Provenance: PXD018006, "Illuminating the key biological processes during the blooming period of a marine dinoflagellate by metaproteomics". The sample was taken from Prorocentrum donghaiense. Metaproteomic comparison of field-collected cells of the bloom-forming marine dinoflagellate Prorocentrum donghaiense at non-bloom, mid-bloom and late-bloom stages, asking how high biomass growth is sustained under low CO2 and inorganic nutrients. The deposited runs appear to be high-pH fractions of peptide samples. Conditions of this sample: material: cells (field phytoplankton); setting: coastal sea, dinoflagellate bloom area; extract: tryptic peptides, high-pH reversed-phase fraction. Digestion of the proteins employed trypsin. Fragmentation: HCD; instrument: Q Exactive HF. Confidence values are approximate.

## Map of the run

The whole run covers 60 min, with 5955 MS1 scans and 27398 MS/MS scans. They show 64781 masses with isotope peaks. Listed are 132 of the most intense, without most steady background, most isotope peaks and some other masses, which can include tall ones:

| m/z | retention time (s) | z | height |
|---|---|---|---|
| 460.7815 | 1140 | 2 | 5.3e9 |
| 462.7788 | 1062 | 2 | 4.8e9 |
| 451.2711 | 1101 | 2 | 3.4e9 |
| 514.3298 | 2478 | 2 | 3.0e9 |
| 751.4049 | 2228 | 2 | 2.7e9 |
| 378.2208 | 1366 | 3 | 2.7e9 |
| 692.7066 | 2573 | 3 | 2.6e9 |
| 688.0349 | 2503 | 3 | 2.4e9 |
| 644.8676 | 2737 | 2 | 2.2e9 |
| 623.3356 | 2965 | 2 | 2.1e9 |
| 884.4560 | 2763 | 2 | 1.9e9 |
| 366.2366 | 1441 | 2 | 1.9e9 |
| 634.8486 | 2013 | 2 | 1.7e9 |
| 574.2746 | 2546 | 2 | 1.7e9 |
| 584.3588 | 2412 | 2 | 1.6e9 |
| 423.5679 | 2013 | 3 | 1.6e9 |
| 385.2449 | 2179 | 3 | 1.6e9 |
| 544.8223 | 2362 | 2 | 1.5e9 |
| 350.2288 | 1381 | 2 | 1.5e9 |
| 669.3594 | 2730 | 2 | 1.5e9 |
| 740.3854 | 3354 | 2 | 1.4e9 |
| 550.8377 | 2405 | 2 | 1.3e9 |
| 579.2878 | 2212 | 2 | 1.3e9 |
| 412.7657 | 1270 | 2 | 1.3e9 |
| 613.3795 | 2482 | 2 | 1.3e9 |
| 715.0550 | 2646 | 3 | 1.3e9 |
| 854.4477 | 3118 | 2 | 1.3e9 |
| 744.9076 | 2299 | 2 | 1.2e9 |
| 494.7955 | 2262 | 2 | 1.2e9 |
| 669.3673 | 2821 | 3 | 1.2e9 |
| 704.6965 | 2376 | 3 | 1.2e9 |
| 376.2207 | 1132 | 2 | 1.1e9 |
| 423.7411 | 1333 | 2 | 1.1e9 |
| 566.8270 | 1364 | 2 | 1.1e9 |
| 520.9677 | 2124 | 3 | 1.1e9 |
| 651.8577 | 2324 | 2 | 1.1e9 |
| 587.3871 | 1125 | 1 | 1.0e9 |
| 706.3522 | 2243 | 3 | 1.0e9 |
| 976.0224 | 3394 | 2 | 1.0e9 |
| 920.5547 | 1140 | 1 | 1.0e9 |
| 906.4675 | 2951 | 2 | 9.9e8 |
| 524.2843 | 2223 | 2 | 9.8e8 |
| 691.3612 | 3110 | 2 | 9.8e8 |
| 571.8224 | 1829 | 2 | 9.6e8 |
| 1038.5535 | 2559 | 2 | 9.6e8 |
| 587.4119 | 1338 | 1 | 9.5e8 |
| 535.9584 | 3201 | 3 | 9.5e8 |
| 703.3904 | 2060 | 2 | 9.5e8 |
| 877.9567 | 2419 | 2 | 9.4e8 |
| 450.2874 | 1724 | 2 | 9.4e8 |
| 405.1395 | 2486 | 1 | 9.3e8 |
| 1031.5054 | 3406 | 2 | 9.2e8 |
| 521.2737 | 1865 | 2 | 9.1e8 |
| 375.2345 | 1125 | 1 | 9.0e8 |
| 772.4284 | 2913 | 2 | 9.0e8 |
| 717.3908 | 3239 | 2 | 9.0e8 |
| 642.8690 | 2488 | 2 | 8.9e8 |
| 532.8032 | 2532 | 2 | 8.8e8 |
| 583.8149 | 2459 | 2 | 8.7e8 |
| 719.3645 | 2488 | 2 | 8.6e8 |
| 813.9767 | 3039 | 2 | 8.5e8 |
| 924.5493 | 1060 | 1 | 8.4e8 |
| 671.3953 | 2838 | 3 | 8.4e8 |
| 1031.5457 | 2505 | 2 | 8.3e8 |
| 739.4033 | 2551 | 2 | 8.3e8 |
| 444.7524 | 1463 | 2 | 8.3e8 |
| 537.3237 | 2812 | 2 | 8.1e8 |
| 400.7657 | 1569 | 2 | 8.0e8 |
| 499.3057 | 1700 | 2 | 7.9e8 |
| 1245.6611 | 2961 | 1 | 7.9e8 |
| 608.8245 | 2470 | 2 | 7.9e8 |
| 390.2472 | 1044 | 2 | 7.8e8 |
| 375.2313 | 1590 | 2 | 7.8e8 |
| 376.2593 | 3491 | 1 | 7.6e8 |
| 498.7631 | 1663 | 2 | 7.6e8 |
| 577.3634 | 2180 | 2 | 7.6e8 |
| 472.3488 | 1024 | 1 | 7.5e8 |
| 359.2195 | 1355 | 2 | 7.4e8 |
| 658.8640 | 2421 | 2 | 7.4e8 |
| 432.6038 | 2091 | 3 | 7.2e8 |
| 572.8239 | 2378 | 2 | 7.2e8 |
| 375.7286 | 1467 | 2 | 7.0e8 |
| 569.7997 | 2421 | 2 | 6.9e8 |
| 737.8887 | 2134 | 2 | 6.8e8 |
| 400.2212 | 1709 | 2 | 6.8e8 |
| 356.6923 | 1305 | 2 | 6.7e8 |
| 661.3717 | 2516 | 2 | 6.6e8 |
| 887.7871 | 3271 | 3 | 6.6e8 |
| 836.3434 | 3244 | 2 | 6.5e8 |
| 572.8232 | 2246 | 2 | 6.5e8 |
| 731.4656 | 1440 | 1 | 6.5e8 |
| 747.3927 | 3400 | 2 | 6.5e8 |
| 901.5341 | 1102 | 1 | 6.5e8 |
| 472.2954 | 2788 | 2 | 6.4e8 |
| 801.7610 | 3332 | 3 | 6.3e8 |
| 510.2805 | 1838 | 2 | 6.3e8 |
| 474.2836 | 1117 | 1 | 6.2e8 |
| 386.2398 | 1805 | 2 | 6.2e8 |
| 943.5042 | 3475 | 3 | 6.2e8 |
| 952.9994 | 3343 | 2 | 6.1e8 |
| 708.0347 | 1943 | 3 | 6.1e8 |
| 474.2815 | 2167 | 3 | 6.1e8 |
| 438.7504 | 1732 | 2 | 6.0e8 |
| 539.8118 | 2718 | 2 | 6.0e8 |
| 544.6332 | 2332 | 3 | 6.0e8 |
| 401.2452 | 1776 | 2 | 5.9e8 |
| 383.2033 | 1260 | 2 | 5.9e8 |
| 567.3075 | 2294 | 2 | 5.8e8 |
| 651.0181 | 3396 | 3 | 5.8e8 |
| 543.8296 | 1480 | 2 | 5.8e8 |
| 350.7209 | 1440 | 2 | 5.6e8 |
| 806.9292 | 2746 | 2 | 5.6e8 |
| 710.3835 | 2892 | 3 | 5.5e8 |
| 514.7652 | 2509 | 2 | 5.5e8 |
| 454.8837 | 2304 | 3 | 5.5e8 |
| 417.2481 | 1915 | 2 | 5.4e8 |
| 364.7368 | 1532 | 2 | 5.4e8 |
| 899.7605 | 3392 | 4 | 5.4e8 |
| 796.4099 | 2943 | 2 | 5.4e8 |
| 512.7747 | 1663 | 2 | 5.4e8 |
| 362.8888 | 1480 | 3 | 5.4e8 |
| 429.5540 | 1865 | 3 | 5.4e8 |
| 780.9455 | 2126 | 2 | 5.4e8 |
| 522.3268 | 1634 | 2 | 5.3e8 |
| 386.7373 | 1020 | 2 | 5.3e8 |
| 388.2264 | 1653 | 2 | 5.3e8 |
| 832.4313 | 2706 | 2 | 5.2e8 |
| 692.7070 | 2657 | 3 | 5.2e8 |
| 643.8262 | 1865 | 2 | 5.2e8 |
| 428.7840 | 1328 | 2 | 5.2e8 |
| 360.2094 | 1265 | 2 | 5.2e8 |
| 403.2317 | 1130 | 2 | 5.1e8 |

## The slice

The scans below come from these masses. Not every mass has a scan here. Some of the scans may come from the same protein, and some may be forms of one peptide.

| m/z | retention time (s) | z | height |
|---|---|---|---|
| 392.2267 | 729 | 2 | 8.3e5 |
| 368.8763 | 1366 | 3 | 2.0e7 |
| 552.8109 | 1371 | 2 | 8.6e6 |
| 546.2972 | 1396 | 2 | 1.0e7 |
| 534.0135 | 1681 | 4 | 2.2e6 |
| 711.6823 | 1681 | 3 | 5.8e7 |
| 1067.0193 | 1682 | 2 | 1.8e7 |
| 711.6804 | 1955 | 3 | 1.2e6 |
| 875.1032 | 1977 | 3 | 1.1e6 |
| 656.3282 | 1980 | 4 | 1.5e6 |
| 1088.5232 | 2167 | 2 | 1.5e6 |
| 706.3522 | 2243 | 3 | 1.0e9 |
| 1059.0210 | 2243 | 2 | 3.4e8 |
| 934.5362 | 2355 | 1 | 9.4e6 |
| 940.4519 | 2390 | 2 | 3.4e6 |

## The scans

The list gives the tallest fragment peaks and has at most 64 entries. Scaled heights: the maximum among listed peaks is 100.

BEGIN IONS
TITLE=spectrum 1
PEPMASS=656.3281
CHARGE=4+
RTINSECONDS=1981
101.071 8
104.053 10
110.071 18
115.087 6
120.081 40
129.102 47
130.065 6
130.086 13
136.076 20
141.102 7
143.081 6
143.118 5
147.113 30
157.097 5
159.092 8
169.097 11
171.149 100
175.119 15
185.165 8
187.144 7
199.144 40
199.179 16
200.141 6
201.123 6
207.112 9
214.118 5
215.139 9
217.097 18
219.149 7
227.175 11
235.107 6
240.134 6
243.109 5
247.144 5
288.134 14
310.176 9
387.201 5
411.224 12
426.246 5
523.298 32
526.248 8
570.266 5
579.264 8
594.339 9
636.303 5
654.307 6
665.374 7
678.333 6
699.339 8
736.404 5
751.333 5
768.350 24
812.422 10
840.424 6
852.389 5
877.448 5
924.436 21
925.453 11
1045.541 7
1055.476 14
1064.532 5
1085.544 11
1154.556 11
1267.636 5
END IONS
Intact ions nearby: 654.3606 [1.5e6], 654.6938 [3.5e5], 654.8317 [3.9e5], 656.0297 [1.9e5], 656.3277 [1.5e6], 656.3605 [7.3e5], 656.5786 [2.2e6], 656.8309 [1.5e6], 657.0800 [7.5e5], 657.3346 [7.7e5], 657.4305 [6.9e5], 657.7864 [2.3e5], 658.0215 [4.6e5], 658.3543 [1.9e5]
Suggested sequence: VVFSAPAKDDSHTIVMGVNQDTYK [90%]
From: Glyceraldehyde-3-phosphate dehydrogenase (GAPDH, T2B2L6, Prorocentrum donghaiense)
Assignments: 171.149 [a2], 129.102 [y1-18], 120.081 [F immonium], 199.144 [b2], 147.113 [y1], 768.350 [y6], 924.436 [y8], 136.076 [Y immonium], 110.071 [H immonium], 217.097 [internal FS-18], 1055.476 [y9], 130.086 [y1-17], 411.224 [y3], 1154.556 [y10], 169.097 [internal AP], 104.053 [M immonium], 207.112 [internal FS-28], 310.176 [y2], 215.139 [internal TI], 526.248 [y4], 101.071 [Q immonium], 219.149 [internal VF-28], 187.144 [internal TI-28], 141.102 [internal AP-28], 240.134 [internal APA], 235.107 [internal FS], 200.141 [internal AK], 678.333 [b13^2+], 654.307 [y5], 243.109 [internal NQ], 751.333 [y6-17], 1267.636 [y11], 157.097 [internal GV], 214.118 [internal VN], 247.144 [internal VF], 636.303 [y5-18]

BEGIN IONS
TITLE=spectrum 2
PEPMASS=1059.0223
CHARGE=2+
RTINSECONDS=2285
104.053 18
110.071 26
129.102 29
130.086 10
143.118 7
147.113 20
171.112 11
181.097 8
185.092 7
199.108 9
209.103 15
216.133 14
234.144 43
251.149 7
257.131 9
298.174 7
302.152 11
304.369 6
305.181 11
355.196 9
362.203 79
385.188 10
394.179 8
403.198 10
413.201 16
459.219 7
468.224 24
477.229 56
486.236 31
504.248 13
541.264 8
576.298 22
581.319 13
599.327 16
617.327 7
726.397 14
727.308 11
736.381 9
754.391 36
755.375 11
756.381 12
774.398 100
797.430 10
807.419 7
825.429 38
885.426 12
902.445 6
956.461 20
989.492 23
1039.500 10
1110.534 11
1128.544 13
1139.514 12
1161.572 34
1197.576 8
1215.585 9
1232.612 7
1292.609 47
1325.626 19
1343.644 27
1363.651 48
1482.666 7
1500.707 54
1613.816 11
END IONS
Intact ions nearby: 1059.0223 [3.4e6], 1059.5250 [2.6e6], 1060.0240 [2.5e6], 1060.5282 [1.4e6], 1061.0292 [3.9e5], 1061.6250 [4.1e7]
Suggested sequence: GLMTTIHAMTASQPTVDGASK [99%]
From: Glyceraldehyde-3-phosphate dehydrogenase (GAPDH, T2B2L6, Prorocentrum donghaiense)
Assignments: 774.398 [y8], 362.203 [y4], 477.229 [y5], 1500.707 [y15], 1363.651 [y14], 1292.609 [y13], 234.144 [y2], 825.429 [b8], 754.391 [b7], 1161.572 [y12], 486.236 [b5-18], 129.102 [y1-18], 1343.644 [b13], 110.071 [H immonium], 989.492 [y10], 576.298 [y6], 147.113 [y1], 956.461 [b9], 1325.626 [b13-18], 104.053 [M immonium], 413.201 [internal PTVD], 599.327 [b6-18], 209.103 [internal HA], 726.397 [a7], 216.133 [y2-18], 504.248 [b5], 1128.544 [b11], 756.381 [y8-18], 885.426 [y9-17], 305.181 [y3], 302.152 [b3], 1110.534 [b11-18], 171.112 [b2], 403.198 [b4], 130.086 [y1-17], 1039.500 [b10-18], 797.430 [a8], 385.188 [b4-18], 736.381 [b7-18], 199.108 [internal PT], 1215.585 [b12], 1197.576 [b12-18], 181.097 [internal PT-18], 541.264 [internal PTVDGA], 807.419 [b8-18], 459.219 [y5-18], 298.174 [internal PTV], 251.149 [internal IH], 617.327 [b6], 143.118 [a2]

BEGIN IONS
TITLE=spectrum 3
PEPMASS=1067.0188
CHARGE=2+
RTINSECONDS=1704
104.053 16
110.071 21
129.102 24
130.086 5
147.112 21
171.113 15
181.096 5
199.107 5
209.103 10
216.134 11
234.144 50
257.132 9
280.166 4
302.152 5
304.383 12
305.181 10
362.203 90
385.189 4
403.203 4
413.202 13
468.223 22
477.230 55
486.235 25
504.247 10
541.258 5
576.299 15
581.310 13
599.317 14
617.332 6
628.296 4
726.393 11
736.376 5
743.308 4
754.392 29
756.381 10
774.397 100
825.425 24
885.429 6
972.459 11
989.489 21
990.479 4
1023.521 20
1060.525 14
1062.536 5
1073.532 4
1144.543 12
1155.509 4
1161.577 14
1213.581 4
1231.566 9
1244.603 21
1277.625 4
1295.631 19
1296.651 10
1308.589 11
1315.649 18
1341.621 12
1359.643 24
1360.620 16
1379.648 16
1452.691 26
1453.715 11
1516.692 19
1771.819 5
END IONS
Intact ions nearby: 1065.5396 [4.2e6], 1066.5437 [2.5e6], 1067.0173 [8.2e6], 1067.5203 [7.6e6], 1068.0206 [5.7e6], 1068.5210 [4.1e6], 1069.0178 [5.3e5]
Relative to scan 2, the neutral mass is about 15.99 Da heavier. Shared peaks include scan 2's y2, y3, y4, y5, y6, y8, y10 and y12. Moved by the same mass: scan 2's b9 to 972.459, b11 to 1144.543, b12 to 1231.566, b13 to 1359.643, y13 to 1308.589.
Suggested sequence: GLMTTIHAM[+15.9949]TASQPTVDGASK [99%]
From: Glyceraldehyde-3-phosphate dehydrogenase (GAPDH, T2B2L6, Prorocentrum donghaiense)
Assignments: 774.397 [y8], 362.203 [y4], 477.230 [y5], 234.144 [y2], 754.392 [b7], 486.235 [b5-18], 825.425 [b8], 129.102 [y1-18], 1359.643 [b13], 110.071 [H immonium], 989.489 [y10], 1244.603 [y13-64], 147.112 [y1], 1295.631 [b13-64], 1516.692 [y15], 1315.649 [y14-64], 1379.648 [y14], 104.053 [M immonium], 576.299 [y6], 171.113 [b2], 599.317 [b6-18], 1161.577 [y12], 1060.525 [y11], 413.202 [internal PTVD], 1144.543 [b11], 1341.621 [b13-18], 726.393 [a7], 972.459 [b9], 1308.589 [y13], 216.134 [y2-18], 305.181 [y3], 504.247 [b5], 756.381 [y8-18], 209.103 [internal HA], 1231.566 [b12], 885.429 [y9-17], 617.332 [b6], 130.086 [y1-17], 302.152 [b3], 736.376 [b7-18], 199.107 [internal PT], 541.258 [internal PTVDGA], 1771.819 [b17], 181.096 [internal PT-18], 403.203 [b4], 1213.581 [b12-18], 385.189 [b4-18]

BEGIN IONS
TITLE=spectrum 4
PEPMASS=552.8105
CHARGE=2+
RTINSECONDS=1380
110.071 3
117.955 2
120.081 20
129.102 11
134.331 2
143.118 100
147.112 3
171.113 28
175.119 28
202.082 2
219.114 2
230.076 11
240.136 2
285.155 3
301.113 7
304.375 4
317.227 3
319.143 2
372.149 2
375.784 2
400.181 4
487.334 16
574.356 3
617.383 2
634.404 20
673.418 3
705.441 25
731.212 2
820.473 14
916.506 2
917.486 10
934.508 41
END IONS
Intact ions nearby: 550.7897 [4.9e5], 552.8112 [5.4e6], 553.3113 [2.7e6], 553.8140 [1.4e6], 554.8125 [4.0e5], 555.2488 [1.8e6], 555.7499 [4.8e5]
Suggested sequence: AVNDAFGIK[+14.0157]R [90%]
From: Glyceraldehyde-3-phosphate dehydrogenase (GAPDH, T2B2L6, Prorocentrum donghaiense)
Assignments: 143.118 [a2], 934.508 [y8], 175.119 [y1], 171.113 [b2], 705.441 [y6], 634.404 [y5], 120.081 [F immonium], 487.334 [y4], 820.473 [y7], 230.076 [internal ND], 917.486 [y8-17], 301.113 [internal NDA], 400.181 [b4], 317.227 [y2], 285.155 [b3], 202.082 [internal ND-28], 219.114 [internal AF], 617.383 [y5-17], 916.506 [y8-18]

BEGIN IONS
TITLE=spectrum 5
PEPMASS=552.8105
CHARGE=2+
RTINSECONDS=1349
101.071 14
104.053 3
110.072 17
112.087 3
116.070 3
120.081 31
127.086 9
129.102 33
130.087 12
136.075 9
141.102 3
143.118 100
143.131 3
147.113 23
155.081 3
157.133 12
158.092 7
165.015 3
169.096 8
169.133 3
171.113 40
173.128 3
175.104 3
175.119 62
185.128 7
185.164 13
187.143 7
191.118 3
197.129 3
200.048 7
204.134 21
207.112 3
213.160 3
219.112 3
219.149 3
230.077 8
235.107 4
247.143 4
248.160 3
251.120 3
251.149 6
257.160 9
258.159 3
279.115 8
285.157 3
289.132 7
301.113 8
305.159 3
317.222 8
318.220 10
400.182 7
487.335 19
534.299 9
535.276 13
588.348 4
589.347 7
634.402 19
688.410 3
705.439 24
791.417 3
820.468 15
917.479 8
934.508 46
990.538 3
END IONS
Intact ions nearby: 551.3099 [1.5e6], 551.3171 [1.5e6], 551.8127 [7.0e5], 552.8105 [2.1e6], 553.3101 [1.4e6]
Same precursor as scan 4. The peaks in common include that scan's b3, b4, y1, y4, y5, y6, y7 and y8.
Suggested sequence: AVNDAFGIK[+14.0157]R [90%]
From: Glyceraldehyde-3-phosphate dehydrogenase (GAPDH, T2B2L6, Prorocentrum donghaiense)
Assignments: 143.118 [a2], 175.119 [y1], 934.508 [y8], 171.113 [b2], 120.081 [F immonium], 705.439 [y6], 634.402 [y5], 487.335 [y4], 820.468 [y7], 257.160 [a3], 230.077 [internal ND], 917.479 [y8-17], 301.113 [internal NDA], 400.182 [b4], 158.092 [y1-17], 219.112 [internal AF], 688.410 [y6-17], 191.118 [internal AF-28], 112.087 [R-17 immonium], 285.157 [b3]

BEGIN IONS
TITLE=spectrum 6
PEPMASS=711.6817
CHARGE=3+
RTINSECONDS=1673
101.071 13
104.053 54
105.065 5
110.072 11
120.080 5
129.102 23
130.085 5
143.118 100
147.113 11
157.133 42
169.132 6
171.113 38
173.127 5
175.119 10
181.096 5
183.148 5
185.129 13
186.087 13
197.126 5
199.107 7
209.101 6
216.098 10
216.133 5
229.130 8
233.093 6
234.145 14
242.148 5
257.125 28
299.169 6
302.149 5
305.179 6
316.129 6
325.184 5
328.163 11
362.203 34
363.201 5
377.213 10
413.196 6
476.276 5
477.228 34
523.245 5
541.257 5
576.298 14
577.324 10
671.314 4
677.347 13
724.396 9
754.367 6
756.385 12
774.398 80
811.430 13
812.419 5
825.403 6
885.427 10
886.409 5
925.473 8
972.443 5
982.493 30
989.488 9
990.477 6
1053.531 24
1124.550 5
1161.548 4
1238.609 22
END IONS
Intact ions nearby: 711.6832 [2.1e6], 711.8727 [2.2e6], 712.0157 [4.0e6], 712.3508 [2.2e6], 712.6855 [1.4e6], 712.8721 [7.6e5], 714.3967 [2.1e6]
The same neutral mass as scan 3, at another charge. Recurring here: that scan's y1, y2, y3, y4, y5, y6, y8 and y10.
Suggested sequence: GLMTTIHAM[+15.9949]TASQPTVDGASK [90%]; alternatively GLMTTIH[+15.9949]AMTASQPTVDGASK [5%]
From: Glyceraldehyde-3-phosphate dehydrogenase (GAPDH, T2B2L6, Prorocentrum donghaiense)
Assignments, taking the likeliest candidate: 143.118 [a2], 774.398 [y8], 104.053 [M immonium], 171.113 [b2], 477.228 [y5], 362.203 [y4], 129.102 [y1-18], 576.298 [y6], 234.145 [y2], 677.347 [y7], 101.071 [Q immonium], 756.385 [y8-18], 110.072 [H immonium], 147.113 [y1], 216.098 [internal SQ], 885.427 [y9-17], 989.488 [y10], 199.107 [internal PT], 233.093 [internal MT], 305.179 [y3], 209.101 [internal HA], 216.133 [y2-18], 181.096 [internal PT-18], 302.149 [b3], 130.085 [y1-17], 886.409 [b17^2+], 541.257 [internal PTVDGA], 671.314 [b13-18^2+]

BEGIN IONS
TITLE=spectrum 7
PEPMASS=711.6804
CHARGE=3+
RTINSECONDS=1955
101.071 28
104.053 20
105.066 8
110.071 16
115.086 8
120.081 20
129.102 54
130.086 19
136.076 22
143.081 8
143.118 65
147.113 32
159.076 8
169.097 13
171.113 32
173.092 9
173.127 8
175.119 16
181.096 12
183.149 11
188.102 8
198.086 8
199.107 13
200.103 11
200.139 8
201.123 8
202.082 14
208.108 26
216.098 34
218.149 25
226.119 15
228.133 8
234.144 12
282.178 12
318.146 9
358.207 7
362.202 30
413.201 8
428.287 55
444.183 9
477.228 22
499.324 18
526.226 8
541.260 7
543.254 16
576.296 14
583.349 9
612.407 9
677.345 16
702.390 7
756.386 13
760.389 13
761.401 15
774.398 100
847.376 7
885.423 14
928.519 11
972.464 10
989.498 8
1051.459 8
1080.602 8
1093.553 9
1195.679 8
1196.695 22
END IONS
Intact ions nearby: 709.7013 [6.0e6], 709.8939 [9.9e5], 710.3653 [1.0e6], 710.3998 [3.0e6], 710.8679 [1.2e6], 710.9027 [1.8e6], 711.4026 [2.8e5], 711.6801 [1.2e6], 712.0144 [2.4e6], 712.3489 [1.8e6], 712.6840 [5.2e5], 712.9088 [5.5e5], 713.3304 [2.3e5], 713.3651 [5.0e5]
The same neutral mass as scan 3, in a different charge state, but 4 min later. A modification may sit on another residue here, which would move the fragments between the two sites. Shared peaks include that scan's b9, y1, y2, y4, y5, y6, y8 and y10.
Suggested sequence: GLM[+15.9949]TTIHAMTASQPTVDGASK [80%]; alternatively GLMTTIHAM[+15.9949]TASQPTVDGASK [20%]
From: Glyceraldehyde-3-phosphate dehydrogenase (GAPDH, T2B2L6, Prorocentrum donghaiense)
Assignments, taking the likeliest candidate: 774.398 [y8], 143.118 [a2], 129.102 [y1-18], 216.098 [internal SQ], 147.113 [y1], 171.113 [b2], 362.202 [y4], 101.071 [Q immonium], 477.228 [y5], 104.053 [M immonium], 130.086 [y1-17], 110.071 [H immonium], 677.345 [y7], 226.119 [internal QP], 576.296 [y6], 885.423 [y9-17], 756.386 [y8-18], 199.107 [internal PT], 234.144 [y2], 181.096 [internal PT-18], 972.464 [b9], 318.146 [b3], 173.092 [y4-17^2+], 173.127 [internal TV-28], 188.102 [internal SQ-28], 413.201 [internal PTVD], 201.123 [internal TV], 159.076 [internal AS], 989.498 [y10], 198.086 [internal SQ-18], 541.260 [internal PTVDGA]

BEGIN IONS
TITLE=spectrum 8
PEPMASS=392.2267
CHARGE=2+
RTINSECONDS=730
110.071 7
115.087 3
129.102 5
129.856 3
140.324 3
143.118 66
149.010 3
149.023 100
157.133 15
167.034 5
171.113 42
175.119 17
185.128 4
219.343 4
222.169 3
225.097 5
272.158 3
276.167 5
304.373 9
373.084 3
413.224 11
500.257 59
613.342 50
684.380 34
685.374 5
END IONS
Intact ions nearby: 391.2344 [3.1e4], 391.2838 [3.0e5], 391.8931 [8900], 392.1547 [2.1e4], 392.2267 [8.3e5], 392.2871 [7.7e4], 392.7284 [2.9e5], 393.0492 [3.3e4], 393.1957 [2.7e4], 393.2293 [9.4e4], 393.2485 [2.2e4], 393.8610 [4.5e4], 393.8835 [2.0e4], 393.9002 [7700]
Suggested sequence: VALSHTR [99%]
From: Glyceraldehyde-3-phosphate dehydrogenase (GAPDH, T2B2L6, Prorocentrum donghaiense)
Assignments: 143.118 [a2], 500.257 [y4], 613.342 [y5], 171.113 [b2], 684.380 [y6], 175.119 [y1], 157.133 [internal AL-28], 413.224 [y3], 110.071 [H immonium], 276.167 [y2], 225.097 [internal SH], 185.128 [internal AL], 272.158 [internal ALS]

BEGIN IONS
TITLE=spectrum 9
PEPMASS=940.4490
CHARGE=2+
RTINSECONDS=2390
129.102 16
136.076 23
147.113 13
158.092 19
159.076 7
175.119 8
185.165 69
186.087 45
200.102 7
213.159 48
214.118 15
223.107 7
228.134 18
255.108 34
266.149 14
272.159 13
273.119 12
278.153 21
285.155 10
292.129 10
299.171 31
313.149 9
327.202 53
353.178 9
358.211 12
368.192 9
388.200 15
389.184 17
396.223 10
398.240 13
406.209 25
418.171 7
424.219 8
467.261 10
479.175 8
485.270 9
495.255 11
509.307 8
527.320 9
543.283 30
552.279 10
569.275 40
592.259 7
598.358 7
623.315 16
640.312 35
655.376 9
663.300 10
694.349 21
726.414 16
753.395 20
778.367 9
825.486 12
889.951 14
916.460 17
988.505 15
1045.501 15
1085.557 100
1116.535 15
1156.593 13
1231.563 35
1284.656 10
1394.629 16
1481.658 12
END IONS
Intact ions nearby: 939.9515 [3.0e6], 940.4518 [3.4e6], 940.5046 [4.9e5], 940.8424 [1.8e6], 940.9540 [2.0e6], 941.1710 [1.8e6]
Suggested sequence: LVNASYDAEYLAYQMK with an M+1 precursor [99%]
From: Glyceraldehyde-3-phosphate dehydrogenase (GAPDH, T2B2L6, Prorocentrum donghaiense)
Assignments: 185.165 [a2], 327.202 [b3], 213.159 [b2], 186.087 [internal NA], 569.275 [y4], 1231.563 [y10], 640.312 [y5], 255.108 [internal NAS-18], 406.209 [y3], 136.076 [Y immonium], 278.153 [y2], 753.395 [y6], 158.092 [internal NA-28], 389.184 [y3-17], 916.460 [y7], 129.102 [y1-18], 1394.629 [y11], 1045.501 [y8], 214.118 [internal VN], 388.200 [y3-18], 1116.535 [y9], 147.113 [y1], 398.240 [b4], 1481.658 [y12], 273.119 [internal NAS], 467.261 [b5-18], 292.129 [internal YQ], 285.155 [internal VNA], 485.270 [b5], 479.175 [internal YDAE], 159.076 [internal AS]

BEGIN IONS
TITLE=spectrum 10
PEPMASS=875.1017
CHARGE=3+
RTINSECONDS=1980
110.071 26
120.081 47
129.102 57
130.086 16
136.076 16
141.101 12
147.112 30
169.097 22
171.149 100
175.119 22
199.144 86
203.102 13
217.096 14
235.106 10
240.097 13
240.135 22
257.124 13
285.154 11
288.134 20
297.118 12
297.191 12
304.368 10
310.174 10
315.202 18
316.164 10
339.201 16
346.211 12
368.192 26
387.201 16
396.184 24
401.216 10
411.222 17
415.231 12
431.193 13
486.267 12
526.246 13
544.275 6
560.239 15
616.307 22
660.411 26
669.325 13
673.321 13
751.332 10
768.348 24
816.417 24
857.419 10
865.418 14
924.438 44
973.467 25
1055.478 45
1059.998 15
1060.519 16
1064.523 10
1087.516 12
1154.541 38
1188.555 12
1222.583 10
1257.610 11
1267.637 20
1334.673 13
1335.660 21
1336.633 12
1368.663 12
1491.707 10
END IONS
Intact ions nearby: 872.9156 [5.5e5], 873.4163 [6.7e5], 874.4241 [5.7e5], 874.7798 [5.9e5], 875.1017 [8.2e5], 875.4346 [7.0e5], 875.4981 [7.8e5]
Suggested sequence: VVFSAPAKDDSHTIVMGVNQDTYK with an M+1 precursor [99%]
From: Glyceraldehyde-3-phosphate dehydrogenase (GAPDH, T2B2L6, Prorocentrum donghaiense)
Assignments: 171.149 [a2], 199.144 [b2], 129.102 [y1-18], 120.081 [F immonium], 1055.478 [y9], 924.438 [y8], 1154.541 [y10], 147.112 [y1], 110.071 [H immonium], 768.348 [y6], 240.135 [internal APA], 169.097 [internal AP], 288.134 [internal VMG], 1267.637 [y11], 411.222 [y3], 387.201 [internal VMGV], 130.086 [y1-17], 136.076 [Y immonium], 1059.998 [y19^2+], 217.096 [internal FS-18], 526.246 [y4], 669.325 [b13-18^2+], 297.191 [internal PAK], 1368.663 [y12], 346.211 [b3], 141.101 [internal AP-28], 415.231 [b4-18], 486.267 [b5-18], 310.174 [y2], 751.332 [y6-17], 235.106 [internal FS]

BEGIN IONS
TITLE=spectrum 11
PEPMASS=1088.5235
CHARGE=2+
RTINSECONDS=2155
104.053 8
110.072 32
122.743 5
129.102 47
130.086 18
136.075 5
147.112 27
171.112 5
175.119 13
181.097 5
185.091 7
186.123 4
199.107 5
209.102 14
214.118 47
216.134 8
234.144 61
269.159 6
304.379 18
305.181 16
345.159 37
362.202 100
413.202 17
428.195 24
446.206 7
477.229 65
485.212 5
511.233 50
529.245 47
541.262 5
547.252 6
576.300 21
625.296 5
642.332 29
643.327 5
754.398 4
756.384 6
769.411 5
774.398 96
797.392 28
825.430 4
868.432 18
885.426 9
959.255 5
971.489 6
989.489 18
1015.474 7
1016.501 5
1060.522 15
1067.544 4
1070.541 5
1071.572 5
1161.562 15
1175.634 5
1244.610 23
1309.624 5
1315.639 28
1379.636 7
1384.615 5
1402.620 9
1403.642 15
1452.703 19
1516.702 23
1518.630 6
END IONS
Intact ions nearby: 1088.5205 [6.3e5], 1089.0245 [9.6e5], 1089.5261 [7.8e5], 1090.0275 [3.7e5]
Against scan 6, the neutral mass is about 43.01 Da heavier. The peaks in common include scan 6's y1, y2, y3, y4, y5, y6, y8 and y10. Shifted by that mass: that scan's b2 to 214.118, b3 to 345.159.
Suggested sequence: [+43.0058]-GLMTTIHAM[+15.9949]TASQPTVDGASK [90%]
From: Glyceraldehyde-3-phosphate dehydrogenase (GAPDH, T2B2L6, Prorocentrum donghaiense)
Assignments: 362.202 [y4], 774.398 [y8], 477.229 [y5], 234.144 [y2], 214.118 [b2], 129.102 [y1-18], 529.245 [b5-18], 345.159 [b3], 110.072 [H immonium], 642.332 [b6-18], 797.392 [b7], 1315.639 [y14-64], 147.112 [y1], 428.195 [b4-18], 1244.610 [y13-64], 1516.702 [y15], 576.300 [y6], 1452.703 [y15-64], 868.432 [b8], 130.086 [y1-17], 989.489 [y10], 413.202 [internal PTVD], 305.181 [y3], 1161.562 [y12], 1060.522 [y11], 209.102 [internal HA], 885.426 [y9-17], 104.053 [M immonium], 216.134 [y2-18], 1015.474 [b9], 446.206 [b4], 1379.636 [y14], 547.252 [b5], 756.384 [y8-18], 199.107 [internal PT], 541.262 [internal PTVDGA], 171.112 [internal PT-28], 181.097 [internal PT-18], 186.123 [a2]

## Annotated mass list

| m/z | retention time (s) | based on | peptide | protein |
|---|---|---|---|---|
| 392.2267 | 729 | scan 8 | VALSHTR | GAPDH |
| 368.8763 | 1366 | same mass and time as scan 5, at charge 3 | AVNDAFGIK[+14.0157]R | GAPDH |
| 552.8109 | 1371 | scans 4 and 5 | AVNDAFGIK[+14.0157]R | GAPDH |
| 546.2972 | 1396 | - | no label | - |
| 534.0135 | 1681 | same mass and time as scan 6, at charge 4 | GLMTTIHAM[+15.9949]TASQPTVDGASK (site uncertain) | GAPDH |
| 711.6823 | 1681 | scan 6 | GLMTTIHAM[+15.9949]TASQPTVDGASK (site uncertain) | GAPDH |
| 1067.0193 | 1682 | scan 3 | GLMTTIHAM[+15.9949]TASQPTVDGASK | GAPDH |
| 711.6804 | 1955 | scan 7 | GLM[+15.9949]TTIHAMTASQPTVDGASK (site uncertain) | GAPDH |
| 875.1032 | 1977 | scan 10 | VVFSAPAKDDSHTIVMGVNQDTYK with an M+1 precursor | GAPDH |
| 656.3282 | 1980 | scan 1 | VVFSAPAKDDSHTIVMGVNQDTYK | GAPDH |
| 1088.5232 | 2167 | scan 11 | [+43.0058]-GLMTTIHAM[+15.9949]TASQPTVDGASK | GAPDH |
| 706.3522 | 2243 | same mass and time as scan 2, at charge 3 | GLMTTIHAMTASQPTVDGASK | GAPDH |
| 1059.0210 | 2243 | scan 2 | GLMTTIHAMTASQPTVDGASK | GAPDH |
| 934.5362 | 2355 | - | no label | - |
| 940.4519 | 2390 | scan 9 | LVNASYDAEYLAYQMK with an M+1 precursor | GAPDH |

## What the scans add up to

- Scans 1, 2, 3, 4, 5, 6, 7, 8, 9, 10 and 11: 5 peptides of Glyceraldehyde-3-phosphate dehydrogenase (GAPDH, T2B2L6, Prorocentrum donghaiense). These scans cover residues 12-27, 53-59, 98-121 and 143-173 of its 317 residues.